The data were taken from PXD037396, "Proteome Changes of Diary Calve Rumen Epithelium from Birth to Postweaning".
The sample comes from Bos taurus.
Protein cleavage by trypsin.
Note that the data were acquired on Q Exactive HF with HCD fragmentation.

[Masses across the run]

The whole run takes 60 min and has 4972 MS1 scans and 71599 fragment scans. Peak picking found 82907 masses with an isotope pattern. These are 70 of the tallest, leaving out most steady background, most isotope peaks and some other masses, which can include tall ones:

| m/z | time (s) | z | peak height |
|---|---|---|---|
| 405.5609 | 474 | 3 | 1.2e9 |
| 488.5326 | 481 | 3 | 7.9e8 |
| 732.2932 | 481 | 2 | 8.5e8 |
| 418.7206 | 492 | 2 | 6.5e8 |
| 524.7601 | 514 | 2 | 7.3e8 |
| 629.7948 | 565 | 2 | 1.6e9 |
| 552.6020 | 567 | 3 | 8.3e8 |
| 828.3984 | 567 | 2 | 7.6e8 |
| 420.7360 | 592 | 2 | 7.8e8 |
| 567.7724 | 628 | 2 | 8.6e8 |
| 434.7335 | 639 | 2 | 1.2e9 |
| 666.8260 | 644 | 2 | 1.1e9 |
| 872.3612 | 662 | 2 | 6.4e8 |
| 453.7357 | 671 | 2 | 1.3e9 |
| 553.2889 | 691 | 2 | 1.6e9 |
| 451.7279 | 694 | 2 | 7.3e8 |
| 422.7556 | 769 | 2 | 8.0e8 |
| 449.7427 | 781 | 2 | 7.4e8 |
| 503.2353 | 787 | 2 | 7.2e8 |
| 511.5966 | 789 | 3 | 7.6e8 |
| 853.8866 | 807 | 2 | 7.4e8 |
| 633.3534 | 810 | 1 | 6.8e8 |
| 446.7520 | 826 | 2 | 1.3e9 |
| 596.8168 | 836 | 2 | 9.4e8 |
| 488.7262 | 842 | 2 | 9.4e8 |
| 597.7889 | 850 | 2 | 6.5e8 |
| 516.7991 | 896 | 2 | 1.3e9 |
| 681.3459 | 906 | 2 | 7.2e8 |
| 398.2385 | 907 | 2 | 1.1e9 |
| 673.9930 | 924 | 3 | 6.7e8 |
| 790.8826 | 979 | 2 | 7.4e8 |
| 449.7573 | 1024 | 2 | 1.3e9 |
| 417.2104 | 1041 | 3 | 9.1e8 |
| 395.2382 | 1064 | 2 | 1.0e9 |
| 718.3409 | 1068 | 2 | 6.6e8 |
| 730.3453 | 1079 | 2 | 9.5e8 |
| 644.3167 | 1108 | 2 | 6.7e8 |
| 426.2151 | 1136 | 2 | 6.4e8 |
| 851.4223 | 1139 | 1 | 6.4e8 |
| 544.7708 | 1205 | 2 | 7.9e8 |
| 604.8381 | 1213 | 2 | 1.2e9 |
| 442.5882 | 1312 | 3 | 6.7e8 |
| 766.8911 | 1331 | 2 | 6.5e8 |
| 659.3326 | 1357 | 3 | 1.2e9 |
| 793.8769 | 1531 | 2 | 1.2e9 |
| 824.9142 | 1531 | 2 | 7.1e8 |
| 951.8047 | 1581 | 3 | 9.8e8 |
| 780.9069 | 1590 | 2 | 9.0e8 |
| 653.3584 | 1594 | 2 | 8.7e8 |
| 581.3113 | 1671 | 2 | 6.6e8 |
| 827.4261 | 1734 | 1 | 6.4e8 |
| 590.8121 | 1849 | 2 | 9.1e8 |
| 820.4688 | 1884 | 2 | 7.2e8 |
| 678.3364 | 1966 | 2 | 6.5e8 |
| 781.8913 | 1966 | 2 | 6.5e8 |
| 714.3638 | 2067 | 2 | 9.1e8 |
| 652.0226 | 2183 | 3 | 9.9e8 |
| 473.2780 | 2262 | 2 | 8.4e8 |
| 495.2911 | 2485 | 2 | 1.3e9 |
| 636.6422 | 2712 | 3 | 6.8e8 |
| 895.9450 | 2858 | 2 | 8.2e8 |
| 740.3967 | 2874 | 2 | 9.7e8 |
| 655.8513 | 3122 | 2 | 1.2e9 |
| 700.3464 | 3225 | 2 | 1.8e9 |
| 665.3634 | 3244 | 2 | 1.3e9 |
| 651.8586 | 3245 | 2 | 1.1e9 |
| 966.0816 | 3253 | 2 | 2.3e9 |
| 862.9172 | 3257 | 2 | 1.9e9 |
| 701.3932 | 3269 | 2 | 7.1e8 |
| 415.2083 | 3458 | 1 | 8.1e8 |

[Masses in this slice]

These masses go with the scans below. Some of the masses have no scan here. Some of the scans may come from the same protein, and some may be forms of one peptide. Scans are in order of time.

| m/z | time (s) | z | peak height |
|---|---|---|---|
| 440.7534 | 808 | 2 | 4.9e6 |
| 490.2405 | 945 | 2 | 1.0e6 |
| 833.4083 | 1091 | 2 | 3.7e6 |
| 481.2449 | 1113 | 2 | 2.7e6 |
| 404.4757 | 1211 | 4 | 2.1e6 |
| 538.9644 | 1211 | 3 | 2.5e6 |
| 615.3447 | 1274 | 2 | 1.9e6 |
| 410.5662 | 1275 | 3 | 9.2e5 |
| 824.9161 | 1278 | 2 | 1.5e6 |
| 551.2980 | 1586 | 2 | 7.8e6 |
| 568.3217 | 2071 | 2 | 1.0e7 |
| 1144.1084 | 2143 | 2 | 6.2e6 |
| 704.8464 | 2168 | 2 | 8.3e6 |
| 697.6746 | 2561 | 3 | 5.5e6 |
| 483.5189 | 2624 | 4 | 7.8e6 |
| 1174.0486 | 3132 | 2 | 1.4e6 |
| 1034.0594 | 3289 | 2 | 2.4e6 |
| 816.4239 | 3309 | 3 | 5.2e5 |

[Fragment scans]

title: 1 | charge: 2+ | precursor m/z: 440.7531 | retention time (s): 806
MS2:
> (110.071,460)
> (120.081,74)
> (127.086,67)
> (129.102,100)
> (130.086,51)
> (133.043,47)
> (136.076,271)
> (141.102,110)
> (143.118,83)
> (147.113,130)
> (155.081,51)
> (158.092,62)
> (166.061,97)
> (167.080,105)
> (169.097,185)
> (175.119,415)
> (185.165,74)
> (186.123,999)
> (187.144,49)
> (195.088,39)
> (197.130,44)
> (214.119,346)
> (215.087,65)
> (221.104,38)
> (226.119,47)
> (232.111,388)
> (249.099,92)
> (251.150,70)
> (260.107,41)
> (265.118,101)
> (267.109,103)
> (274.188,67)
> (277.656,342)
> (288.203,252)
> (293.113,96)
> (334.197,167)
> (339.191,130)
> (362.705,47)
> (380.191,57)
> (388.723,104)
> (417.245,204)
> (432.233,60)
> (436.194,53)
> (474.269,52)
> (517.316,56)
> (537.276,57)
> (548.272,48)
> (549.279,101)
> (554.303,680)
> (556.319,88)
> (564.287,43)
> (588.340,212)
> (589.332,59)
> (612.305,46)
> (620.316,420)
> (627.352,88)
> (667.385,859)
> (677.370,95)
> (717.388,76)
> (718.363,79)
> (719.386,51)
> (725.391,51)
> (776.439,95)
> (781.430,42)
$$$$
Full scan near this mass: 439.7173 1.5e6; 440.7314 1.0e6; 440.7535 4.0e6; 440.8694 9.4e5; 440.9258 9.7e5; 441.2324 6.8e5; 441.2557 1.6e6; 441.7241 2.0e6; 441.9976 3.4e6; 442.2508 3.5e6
Putative peptide: NVIHELR
Confidence: 99%
From: Cytoplasmic dynein 1 heavy chain 1 (DYNC1H1, E1BDX8)
Peak assignments: 175.119 y1, 288.203 y2, 417.245 y3, 554.303 y4, 277.656 y4++, 667.385 y5, 334.197 y5++, 214.119 b2, 158.092 y1-NH3, 537.276 y4-NH3, 186.123 a2, 249.099 int HE-H2O, 251.150 int IH, 267.109 int HE, 380.191 int IHE, 110.071 imm. H

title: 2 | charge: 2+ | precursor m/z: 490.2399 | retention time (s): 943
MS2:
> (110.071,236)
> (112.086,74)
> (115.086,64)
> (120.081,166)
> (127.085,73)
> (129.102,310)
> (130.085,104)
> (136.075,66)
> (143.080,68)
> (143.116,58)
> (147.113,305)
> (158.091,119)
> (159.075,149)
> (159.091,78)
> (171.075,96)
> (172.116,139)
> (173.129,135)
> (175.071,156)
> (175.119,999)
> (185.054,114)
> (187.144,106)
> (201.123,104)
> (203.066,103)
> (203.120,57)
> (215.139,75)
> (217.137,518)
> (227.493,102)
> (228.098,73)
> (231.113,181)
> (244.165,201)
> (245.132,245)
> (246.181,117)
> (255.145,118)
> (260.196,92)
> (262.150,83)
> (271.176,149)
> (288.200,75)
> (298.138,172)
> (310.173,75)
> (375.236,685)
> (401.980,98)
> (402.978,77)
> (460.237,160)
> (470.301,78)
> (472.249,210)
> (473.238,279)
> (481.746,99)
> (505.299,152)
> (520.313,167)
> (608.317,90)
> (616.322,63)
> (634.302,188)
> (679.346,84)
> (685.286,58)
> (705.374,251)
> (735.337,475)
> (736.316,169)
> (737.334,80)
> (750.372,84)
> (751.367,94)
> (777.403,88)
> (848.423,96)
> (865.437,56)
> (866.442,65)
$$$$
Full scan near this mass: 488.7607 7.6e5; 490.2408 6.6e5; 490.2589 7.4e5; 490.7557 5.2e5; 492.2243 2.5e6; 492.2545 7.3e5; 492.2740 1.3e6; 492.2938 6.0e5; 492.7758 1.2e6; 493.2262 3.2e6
Putative peptide: MLTSSPGMR
Confidence: 98%
From: Torsin-1A-interacting protein 1 (TOR1AIP1, F1N4E5)
Peak assignments: 175.119 y1, 460.237 y4, 634.302 y6, 735.337 y7, 848.423 y8, 245.132 b2, 158.091 y1-NH3, 217.137 a2, 112.086 imm. R-NH3

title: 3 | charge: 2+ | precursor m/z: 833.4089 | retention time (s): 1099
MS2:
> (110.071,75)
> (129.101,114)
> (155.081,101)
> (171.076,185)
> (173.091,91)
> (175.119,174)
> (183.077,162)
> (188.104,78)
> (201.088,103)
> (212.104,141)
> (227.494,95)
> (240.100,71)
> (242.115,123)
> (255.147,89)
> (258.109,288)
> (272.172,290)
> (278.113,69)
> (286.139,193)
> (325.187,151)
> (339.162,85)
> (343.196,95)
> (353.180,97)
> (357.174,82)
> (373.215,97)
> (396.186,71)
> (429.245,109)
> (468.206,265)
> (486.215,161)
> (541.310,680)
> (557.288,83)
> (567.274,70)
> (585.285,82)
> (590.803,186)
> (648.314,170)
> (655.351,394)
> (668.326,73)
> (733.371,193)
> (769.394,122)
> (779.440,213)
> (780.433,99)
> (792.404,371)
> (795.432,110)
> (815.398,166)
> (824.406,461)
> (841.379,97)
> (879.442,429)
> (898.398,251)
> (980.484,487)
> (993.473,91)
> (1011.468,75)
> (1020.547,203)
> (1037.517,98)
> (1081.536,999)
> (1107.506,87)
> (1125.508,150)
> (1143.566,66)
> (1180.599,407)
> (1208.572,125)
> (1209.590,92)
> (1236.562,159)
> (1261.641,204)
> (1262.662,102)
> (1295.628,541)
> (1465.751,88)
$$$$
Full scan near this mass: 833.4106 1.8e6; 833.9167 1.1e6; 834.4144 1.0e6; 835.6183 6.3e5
Putative peptide: EAGLDVTTSHNPATPR
Confidence: 99%
From: D-3-phosphoglycerate dehydrogenase (PHGDH, Q5EAD2)
Peak assignments: 175.119 y1, 272.172 y2, 373.215 y3, 541.310 y5, 655.351 y6, 792.404 y7, 879.442 y8, 980.484 y9, 1081.536 y10, 1180.599 y11, 590.803 y11++, 1295.628 y12, 648.314 y12++, 1465.751 y14, 733.371 y14++, 201.088 b2, 258.109 b3, 486.215 b5, 585.285 b6, 1011.468 b10, 1125.508 b11, 255.147 y2-NH3, 183.077 b2-H2O, 240.100 b3-H2O, 353.180 b4-H2O, 468.206 b5-H2O, 567.274 b6-H2O, 668.326 b7-H2O, 993.473 b10-H2O, 1107.506 b11-H2O, 173.091 a2, 557.288 a6, 824.406 precursor-H2O++, 212.104 int NP, 286.139 int GLD, 357.174 int AGLD, 110.071 imm. H

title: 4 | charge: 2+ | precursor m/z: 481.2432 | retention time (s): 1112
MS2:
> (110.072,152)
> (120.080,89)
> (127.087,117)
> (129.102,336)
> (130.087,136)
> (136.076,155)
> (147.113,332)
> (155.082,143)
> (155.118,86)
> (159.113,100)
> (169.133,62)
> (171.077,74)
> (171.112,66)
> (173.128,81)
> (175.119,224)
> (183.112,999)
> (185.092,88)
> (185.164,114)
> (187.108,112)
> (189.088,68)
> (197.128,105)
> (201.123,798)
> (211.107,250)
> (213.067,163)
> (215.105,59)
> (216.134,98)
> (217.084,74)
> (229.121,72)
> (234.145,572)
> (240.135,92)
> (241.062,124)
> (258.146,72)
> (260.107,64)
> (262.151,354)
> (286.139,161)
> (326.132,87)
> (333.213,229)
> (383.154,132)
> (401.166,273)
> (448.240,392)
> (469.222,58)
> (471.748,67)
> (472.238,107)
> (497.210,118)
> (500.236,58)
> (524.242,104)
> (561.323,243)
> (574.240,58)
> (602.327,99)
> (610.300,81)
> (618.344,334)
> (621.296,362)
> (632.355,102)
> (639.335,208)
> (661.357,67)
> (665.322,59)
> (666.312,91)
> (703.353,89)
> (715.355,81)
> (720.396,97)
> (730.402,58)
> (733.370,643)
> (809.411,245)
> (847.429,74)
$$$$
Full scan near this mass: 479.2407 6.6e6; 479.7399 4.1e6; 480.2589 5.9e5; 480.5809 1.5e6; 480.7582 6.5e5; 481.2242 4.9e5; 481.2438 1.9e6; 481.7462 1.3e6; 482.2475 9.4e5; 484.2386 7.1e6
Putative peptide: EVDGLDVSK
Confidence: 99%
From: Cytoplasmic dynein 1 heavy chain 1 (DYNC1H1, E1BDX8)
Peak assignments: 147.113 y1, 234.145 y2, 333.213 y3, 448.240 y4, 561.323 y5, 618.344 y6, 733.370 y7, 229.121 b2, 401.166 b4, 129.102 y1-H2O, 130.087 y1-NH3, 216.134 y2-H2O, 715.355 y7-H2O, 211.107 b2-H2O, 326.132 b3-H2O, 383.154 b4-H2O, 201.123 a2, 472.238 precursor-H2O++, 159.113 int VS-CO, 171.112 int GL, 187.108 int VS, 286.139 int DGL

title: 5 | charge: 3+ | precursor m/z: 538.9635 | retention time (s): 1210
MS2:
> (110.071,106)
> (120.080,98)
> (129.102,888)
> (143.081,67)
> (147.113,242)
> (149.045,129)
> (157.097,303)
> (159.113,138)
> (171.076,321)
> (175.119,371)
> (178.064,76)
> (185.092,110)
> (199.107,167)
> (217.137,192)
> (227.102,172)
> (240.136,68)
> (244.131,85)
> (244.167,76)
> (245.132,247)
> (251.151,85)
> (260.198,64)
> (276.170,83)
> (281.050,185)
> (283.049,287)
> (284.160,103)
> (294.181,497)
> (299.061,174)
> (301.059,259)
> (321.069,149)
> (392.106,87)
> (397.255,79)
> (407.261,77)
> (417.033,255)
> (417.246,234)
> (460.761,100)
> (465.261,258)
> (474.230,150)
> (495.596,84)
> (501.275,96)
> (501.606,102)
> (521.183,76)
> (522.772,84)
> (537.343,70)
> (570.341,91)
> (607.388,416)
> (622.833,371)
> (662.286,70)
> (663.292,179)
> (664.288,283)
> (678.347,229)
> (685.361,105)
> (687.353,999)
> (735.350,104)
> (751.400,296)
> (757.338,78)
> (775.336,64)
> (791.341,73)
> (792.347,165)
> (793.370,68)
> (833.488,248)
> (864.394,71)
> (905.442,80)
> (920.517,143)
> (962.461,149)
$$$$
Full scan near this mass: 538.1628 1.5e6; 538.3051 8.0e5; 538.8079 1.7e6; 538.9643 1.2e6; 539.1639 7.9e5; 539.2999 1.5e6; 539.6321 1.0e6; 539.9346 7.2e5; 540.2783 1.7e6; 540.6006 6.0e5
Putative peptide: IKETVDQVEELRR
Confidence: 95%
From: Cytoplasmic dynein 1 heavy chain 1 (DYNC1H1, E1BDX8)
Peak assignments: 175.119 y1, 465.261 y7++, 522.772 y8++, 622.833 y10++, 687.353 y11++, 751.400 y12++, 685.361 y5-NH3, 678.347 y11-H2O++

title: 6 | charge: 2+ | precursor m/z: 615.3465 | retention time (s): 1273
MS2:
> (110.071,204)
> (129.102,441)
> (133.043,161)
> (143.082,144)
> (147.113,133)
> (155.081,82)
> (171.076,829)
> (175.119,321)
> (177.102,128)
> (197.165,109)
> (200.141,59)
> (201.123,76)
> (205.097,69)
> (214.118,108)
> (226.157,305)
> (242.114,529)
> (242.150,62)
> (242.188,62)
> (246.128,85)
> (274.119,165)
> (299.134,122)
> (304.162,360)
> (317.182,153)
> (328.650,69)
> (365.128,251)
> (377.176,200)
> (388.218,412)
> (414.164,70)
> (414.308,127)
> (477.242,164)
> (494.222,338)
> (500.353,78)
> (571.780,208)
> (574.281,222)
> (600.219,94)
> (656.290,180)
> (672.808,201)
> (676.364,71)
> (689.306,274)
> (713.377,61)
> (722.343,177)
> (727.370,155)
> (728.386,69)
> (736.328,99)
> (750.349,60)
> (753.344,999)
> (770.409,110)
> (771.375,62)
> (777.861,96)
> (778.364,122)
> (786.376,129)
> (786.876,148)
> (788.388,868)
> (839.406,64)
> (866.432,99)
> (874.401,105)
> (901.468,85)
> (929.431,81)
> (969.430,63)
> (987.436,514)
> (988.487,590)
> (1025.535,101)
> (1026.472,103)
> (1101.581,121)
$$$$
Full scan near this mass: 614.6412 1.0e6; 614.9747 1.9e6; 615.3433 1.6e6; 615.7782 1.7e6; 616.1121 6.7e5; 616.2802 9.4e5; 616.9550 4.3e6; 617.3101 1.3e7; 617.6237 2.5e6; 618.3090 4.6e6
Putative peptide: KISIPVDTSNR
Confidence: 99%
From: T-complex protein 1 subunit gamma (CCT3, Q3T0K2)
Peak assignments: 175.119 y1, 477.242 y4, 788.388 y7, 901.468 y8, 988.487 y9, 1101.581 y10, 242.188 b2, 771.375 y7-NH3

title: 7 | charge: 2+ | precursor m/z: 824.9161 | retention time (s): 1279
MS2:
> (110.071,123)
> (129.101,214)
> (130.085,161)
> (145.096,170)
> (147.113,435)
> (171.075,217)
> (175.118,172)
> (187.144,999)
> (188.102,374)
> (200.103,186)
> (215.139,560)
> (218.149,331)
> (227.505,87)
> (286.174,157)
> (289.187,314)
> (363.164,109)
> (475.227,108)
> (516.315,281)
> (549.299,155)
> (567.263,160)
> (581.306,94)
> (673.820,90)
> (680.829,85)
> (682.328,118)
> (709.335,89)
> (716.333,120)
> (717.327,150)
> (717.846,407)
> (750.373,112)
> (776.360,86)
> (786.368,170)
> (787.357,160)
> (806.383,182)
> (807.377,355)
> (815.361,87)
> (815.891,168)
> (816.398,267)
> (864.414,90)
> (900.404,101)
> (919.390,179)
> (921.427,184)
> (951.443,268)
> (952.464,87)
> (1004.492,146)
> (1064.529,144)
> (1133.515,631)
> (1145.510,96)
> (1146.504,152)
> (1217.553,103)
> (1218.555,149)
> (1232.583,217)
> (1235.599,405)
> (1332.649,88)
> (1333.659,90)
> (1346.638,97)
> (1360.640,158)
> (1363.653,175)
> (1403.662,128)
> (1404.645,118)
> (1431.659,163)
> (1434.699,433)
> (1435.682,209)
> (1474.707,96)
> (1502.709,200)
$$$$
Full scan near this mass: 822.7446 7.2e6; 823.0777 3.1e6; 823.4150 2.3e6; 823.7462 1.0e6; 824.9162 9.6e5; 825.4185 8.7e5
Putative peptide: TIAQGNLSNPDVQAAK plus a sodium ion in place of a proton (+21.982 Da), site not determined
Confidence: 90%
From: Cytochrome b-c1 complex subunit 2, mitochondrial (UQCRC2, P23004)
Peak assignments: 147.113 y1, 218.149 y2, 289.187 y3, 516.315 y5, 750.373 y7, 864.414 y8, 951.443 y9, 1064.529 y10, 1235.599 y12, 1363.653 y13, 682.328 y13++, 1434.699 y14, 717.846 y14++, 215.139 b2, 286.174 b3, 1133.515 b11, 1232.583 b12, 1360.640 b13, 1431.659 b14, 1502.709 b15, 129.101 y1-H2O, 130.085 y1-NH3, 1218.555 y12-NH3, 1346.638 y13-NH3, 673.820 y13-NH3++, 709.335 y14-NH3++, 187.144 a2, 1332.649 a13, 816.398 precursor-NH3++, 200.103 int AQ, 1333.659 a13 13C

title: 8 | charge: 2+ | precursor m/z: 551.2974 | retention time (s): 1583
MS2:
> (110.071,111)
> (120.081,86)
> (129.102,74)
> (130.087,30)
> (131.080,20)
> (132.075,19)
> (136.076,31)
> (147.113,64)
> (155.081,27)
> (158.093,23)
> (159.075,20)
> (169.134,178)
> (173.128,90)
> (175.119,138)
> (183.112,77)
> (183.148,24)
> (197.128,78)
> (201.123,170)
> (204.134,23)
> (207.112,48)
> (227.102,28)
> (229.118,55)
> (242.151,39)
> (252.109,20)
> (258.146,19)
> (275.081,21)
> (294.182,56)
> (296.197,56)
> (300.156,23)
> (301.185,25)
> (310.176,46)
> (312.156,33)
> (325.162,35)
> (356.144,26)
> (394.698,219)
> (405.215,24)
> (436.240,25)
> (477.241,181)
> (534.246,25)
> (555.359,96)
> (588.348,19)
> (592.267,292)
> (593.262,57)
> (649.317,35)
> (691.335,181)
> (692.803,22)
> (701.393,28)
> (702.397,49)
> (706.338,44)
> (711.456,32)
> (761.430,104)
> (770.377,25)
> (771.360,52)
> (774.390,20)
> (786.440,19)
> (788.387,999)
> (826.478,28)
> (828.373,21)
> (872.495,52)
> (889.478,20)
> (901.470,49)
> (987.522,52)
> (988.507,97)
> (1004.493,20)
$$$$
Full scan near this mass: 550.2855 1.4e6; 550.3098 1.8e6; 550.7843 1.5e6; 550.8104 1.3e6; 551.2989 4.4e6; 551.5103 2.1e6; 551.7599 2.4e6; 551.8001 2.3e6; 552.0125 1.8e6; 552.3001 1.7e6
Compared with scan 6, this peptide measures about 128.10 Da lighter. Recurring here: scan 6's y1, y4, y7, y8 and y9.
Putative peptide: ISIPVDTSNR
Confidence: 99%
From: T-complex protein 1 subunit gamma (CCT3, Q3T0K2)
Peak assignments: 175.119 y1, 477.241 y4, 592.267 y5, 691.335 y6, 788.387 y7, 394.698 y7++, 901.470 y8, 988.507 y9, 201.123 b2, 158.093 y1-NH3, 770.377 y7-H2O, 771.360 y7-NH3, 183.112 b2-H2O, 296.197 b3-H2O, 173.128 a2, 169.134 int PV-CO, 197.128 int PV, 312.156 int PVD

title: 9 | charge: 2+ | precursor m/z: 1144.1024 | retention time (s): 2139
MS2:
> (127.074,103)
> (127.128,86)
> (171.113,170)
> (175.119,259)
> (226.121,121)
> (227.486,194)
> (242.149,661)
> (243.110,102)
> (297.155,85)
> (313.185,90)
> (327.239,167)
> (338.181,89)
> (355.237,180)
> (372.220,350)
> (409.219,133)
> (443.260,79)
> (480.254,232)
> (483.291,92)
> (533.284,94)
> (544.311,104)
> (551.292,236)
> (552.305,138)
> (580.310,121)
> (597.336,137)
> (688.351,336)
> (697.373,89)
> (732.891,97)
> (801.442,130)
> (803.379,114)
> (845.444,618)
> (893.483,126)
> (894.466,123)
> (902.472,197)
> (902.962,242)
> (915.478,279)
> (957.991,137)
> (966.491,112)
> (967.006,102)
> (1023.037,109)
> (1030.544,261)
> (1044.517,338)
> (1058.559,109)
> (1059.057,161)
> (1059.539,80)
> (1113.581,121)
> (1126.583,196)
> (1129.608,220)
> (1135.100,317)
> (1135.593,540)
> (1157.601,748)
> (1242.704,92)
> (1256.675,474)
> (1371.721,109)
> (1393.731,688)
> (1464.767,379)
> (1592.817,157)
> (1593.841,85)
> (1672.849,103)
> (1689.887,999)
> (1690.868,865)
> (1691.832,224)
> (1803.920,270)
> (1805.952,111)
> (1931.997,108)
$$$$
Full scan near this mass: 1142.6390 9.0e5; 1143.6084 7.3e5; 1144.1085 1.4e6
Putative peptide: AVALQNPQAHVIENLHAAAYR via the M+1 peak
Confidence: 99%
From: Cytochrome b-c1 complex subunit 2, mitochondrial (UQCRC2, P23004)
Peak assignments: 175.119 y1, 338.181 y2, 409.219 y3, 480.254 y4, 551.292 y5, 688.351 y6, 801.442 y7, 915.478 y8, 1044.517 y9, 1157.601 y10, 1256.675 y11, 1393.731 y12, 697.373 y12++, 1464.767 y13, 732.891 y13++, 1592.817 y14, 1689.887 y15, 845.444 y15++, 1803.920 y16, 902.472 y16++, 1931.997 y17, 966.491 y17++, 1023.037 y18++, 1058.559 y19++, 171.113 b2, 242.149 b3, 355.237 b4, 483.291 b5, 597.336 b6, 893.483 b9, 1030.544 b10, 1129.608 b11, 1242.704 b12, 1371.721 b13, 1672.849 y15-NH3, 957.991 y17-NH3++, 580.310 b6-NH3, 327.239 a4, 1135.100 precursor-NH3++, 243.110 int QN, 297.155 int PQA, 313.185 int ALQ, 533.284 int PQAHV, 1059.057 y19++ 13C, 1135.593 precursor-NH3++ 13C

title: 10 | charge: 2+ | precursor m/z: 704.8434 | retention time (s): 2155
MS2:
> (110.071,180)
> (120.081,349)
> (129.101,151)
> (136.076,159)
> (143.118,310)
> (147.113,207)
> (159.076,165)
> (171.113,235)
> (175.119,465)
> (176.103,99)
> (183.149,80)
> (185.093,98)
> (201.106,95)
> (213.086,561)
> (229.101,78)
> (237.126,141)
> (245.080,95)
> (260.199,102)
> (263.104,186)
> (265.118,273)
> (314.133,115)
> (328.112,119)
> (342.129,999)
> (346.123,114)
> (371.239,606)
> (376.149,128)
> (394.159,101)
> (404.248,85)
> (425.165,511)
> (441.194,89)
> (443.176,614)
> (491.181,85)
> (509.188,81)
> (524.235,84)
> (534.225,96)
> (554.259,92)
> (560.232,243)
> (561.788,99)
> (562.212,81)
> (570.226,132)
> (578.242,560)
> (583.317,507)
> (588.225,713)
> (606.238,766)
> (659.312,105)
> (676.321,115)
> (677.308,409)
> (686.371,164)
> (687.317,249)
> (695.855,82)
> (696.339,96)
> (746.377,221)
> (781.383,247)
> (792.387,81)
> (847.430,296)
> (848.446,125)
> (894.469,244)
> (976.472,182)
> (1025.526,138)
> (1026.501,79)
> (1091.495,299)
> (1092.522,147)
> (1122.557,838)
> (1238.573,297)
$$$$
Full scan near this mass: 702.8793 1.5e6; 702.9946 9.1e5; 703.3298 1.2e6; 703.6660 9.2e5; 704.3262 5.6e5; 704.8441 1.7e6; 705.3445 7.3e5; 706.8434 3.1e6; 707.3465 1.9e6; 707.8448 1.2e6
Putative peptide: AVFDETYPDPVR
Confidence: 98%
From: Alanine--tRNA ligase (AARS1, A0AAA9T5V4)
Peak assignments: 175.119 y1, 371.239 y3, 583.317 y5, 746.377 y6, 847.430 y7, 976.472 y8, 1091.495 y9, 1238.573 y10, 171.113 b2, 143.118 a2, 328.112 int DET-H2O, 346.123 int DET, 376.149 int YPD, 394.159 int ETY, 509.188 int DETY, 120.081 imm. F, 136.076 imm. Y
Probable second peptide in the scan: TGQPMINLYTDR (2+, m/z 704.85): 159.076 b2, 554.259 y4, 781.383 y6, 894.469 y7, 1122.557 y9

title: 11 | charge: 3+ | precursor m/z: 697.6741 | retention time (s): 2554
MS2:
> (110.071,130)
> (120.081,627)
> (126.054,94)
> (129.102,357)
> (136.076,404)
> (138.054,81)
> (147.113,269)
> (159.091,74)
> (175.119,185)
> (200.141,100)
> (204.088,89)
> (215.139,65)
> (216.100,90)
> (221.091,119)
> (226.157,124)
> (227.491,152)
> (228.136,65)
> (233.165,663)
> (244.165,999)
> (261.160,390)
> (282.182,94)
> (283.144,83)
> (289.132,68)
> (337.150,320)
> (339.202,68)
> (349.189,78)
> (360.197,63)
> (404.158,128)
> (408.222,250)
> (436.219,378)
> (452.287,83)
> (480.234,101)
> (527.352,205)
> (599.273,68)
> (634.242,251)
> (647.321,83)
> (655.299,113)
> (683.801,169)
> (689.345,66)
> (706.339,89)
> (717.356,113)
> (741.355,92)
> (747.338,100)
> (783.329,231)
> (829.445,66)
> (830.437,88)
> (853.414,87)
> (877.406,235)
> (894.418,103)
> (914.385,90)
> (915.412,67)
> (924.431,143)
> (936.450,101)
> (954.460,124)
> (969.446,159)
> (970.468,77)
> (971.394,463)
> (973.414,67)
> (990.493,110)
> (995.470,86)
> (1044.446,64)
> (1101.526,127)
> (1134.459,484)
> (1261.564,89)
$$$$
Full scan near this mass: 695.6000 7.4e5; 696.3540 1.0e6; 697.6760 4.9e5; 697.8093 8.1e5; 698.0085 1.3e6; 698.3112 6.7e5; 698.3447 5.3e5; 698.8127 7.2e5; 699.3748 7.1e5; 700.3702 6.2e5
Putative peptide: KIGDEYFTFITEC(+57.02)KDPK
Confidence: 99%
From: T-complex protein 1 subunit gamma (CCT3, Q3T0K2)
Peak assignments: 147.113 y1, 244.165 y2, 647.321 y5, 877.406 y7, 990.493 y8, 706.339 b6, 853.414 b7, 954.460 b8, 1101.526 b9, 924.431 b15++, 129.102 y1-H2O, 226.157 y2-H2O, 282.182 b3-NH3, 936.450 b8-H2O, 404.158 int C(+57.02)KD, 120.081 imm. F, 136.076 imm. Y
Probable second peptide in the scan: LFYGMSSEMAMK (2+, m/z 697.81): 261.160 b2, 349.189 y3, 480.234 y4, 971.394 y9, 1134.459 y10

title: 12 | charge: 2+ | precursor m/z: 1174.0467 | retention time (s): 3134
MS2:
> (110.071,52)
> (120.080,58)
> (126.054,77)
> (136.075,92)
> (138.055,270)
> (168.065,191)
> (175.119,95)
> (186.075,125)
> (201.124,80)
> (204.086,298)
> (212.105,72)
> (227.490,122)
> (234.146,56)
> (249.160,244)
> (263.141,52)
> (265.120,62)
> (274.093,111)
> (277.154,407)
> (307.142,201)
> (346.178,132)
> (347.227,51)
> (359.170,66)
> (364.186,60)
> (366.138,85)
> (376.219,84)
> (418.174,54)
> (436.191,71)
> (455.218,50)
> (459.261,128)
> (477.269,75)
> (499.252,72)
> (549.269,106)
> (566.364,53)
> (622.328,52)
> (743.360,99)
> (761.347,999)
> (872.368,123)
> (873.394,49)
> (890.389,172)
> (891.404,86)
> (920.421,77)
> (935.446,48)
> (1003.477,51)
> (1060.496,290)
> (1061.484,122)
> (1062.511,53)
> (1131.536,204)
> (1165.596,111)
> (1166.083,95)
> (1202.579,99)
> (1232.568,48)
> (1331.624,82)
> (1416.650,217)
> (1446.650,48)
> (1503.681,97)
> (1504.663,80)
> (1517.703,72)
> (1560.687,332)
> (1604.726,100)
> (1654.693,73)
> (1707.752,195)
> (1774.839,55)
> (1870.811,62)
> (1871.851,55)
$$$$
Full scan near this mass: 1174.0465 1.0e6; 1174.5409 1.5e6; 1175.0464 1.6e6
Putative peptide: LYVTYFGGDEAAGLEPDLEC(+57.02)K
Confidence: 99%
From: Alanine--tRNA ligase (AARS1, A0AAA9T5V4)
Peak assignments: 307.142 y2, 436.191 y3, 549.269 y4, 761.347 y6, 890.389 y7, 1003.477 y8, 1060.496 y9, 1131.536 y10, 1202.579 y11, 1331.624 y12, 1446.650 y13, 1503.681 y14, 1560.687 y15, 1707.752 y16, 1870.811 y17, 277.154 b2, 376.219 b3, 477.269 b4, 418.174 y3-H2O, 872.368 y7-H2O, 459.261 b4-H2O, 622.328 b5-H2O, 249.160 a2, 201.124 int VT, 263.141 int YV, 265.120 int TY, 346.178 int YVT-H2O, 364.186 int YVT, 120.080 imm. F, 136.075 imm. Y

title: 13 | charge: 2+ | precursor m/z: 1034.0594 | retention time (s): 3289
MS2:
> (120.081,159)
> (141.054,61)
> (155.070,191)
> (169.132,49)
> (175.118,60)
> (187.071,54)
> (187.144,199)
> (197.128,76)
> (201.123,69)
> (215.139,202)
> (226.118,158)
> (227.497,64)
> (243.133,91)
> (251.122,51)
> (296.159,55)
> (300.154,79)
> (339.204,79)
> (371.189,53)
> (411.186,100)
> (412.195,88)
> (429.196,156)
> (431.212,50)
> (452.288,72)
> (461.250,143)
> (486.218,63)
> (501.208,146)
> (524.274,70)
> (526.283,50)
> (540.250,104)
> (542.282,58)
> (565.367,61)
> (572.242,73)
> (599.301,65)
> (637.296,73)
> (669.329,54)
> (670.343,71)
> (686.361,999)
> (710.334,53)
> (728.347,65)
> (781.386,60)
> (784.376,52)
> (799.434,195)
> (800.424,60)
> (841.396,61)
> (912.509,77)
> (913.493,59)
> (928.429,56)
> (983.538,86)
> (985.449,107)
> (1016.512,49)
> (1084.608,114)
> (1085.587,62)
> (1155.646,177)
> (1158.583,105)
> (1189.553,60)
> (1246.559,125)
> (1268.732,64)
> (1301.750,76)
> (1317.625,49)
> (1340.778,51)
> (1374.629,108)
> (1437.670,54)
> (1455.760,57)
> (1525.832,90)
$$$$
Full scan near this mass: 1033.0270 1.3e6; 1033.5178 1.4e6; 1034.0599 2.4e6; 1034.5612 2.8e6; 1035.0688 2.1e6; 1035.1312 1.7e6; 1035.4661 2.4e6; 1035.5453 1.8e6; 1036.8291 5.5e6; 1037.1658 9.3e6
Putative peptide: EIADLGEALATAIIPQWQK
Confidence: 99%
From: Alanine--tRNA ligase (AARS1, A0AAA9T5V4)
Peak assignments: 461.250 y3, 686.361 y5, 799.434 y6, 1084.608 y9, 1155.646 y10, 1268.732 y11, 1525.832 y14, 243.133 b2, 429.196 b4, 542.282 b5, 599.301 b6, 728.347 b7, 669.329 y5-NH3, 296.159 b3-H2O, 411.186 b4-H2O, 524.274 b5-H2O, 710.334 b7-H2O, 215.139 a2, 187.071 int AD, 226.118 int PQ, 300.154 int IAD, 339.204 int IPQ, 371.189 int LGEA, 412.195 int PQW, 452.288 int IIPQ

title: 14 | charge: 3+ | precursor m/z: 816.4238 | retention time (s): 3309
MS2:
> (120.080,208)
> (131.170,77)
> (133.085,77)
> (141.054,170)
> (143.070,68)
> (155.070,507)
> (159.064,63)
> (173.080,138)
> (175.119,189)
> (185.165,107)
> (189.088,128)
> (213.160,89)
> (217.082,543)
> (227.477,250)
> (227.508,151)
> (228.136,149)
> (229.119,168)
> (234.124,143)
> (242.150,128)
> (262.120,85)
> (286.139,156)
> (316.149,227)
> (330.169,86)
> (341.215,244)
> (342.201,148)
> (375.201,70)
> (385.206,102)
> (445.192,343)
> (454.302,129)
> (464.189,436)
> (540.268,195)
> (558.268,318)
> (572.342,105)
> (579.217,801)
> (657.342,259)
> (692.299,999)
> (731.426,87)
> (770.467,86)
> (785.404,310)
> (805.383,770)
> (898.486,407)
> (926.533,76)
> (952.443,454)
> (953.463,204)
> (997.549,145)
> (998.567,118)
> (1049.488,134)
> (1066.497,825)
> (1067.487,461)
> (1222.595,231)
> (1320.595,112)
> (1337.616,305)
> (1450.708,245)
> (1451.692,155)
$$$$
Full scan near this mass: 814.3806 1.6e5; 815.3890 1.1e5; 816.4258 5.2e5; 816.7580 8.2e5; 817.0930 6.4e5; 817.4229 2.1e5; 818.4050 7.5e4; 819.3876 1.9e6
Putative peptide: SEVELVQLVIDGVNFLIDC(+57.02)ER
Confidence: 99%
From: Creatine kinase U-type, mitochondrial (CKMT1, Q9TTK8)
Peak assignments: 175.119 y1, 464.189 y3, 579.217 y4, 692.299 y5, 805.383 y6, 952.443 y7, 1066.497 y8, 1222.595 y10, 1337.616 y11, 1450.708 y12, 217.082 b2, 316.149 b3, 445.192 b4, 558.268 b5, 657.342 b6, 785.404 b7, 898.486 b8, 997.549 b9, 1049.488 y8-NH3, 1320.595 y11-NH3, 540.268 b5-H2O, 189.088 a2, 185.165 int LV-CO, 213.160 int LV, 229.119 int EV, 234.124 int NF-CO, 242.150 int QL, 262.120 int NF, 286.139 int IDG, 341.215 int LVQ, 342.201 int VEL, 375.201 int NFL, 385.206 int VIDG, 454.302 int LVQL, 120.080 imm. F

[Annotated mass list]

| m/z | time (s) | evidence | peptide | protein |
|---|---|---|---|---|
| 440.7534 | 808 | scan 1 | NVIHELR | DYNC1H1 |
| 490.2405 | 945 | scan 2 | MLTSSPGMR | TOR1AIP1 |
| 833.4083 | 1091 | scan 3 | EAGLDVTTSHNPATPR | PHGDH |
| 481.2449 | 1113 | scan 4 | EVDGLDVSK | DYNC1H1 |
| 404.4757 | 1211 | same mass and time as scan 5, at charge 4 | IKETVDQVEELRR | DYNC1H1 |
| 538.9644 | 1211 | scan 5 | IKETVDQVEELRR | DYNC1H1 |
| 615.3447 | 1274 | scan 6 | KISIPVDTSNR | CCT3 |
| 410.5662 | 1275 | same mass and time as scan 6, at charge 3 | KISIPVDTSNR | CCT3 |
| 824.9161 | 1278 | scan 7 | TIAQGNLSNPDVQAAK + a sodium ion in place of a proton (+21.982 Da) (site open) | UQCRC2 |
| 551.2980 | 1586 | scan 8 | ISIPVDTSNR | CCT3 |
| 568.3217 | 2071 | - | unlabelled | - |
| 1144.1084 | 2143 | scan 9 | AVALQNPQAHVIENLHAAAYR via the M+1 peak | UQCRC2 |
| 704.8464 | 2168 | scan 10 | AVFDETYPDPVR | AARS1 |
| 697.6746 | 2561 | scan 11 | KIGDEYFTFITEC(+57.02)KDPK | CCT3 |
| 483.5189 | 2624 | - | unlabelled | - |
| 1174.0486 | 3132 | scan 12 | LYVTYFGGDEAAGLEPDLEC(+57.02)K | AARS1 |
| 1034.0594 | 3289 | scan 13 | EIADLGEALATAIIPQWQK | AARS1 |
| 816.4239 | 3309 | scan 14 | SEVELVQLVIDGVNFLIDC(+57.02)ER | CKMT1 |

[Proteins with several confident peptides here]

- Scans 1, 4 and 5: 3 peptides of Cytoplasmic dynein 1 heavy chain 1 (DYNC1H1, E1BDX8). These scans cover residues 531-539, 956-962 and 3233-3245 of its 4671 residues.
- Scans 6, 8 and 11: 3 peptides of T-complex protein 1 subunit gamma (CCT3, Q3T0K2). These scans cover residues 139-149 and 354-370 of its 545 residues.
- Scans 7 and 9: 2 peptides of Cytochrome b-c1 complex subunit 2, mitochondrial (UQCRC2, P23004). These scans cover residues 163-183 and 360-375 of its 453 residues.
- Scans 10, 12 and 13: 3 peptides of Alanine--tRNA ligase (AARS1, A0AAA9T5V4). These scans cover residues 200-220, 751-762 and 861-879 of its 1035 residues.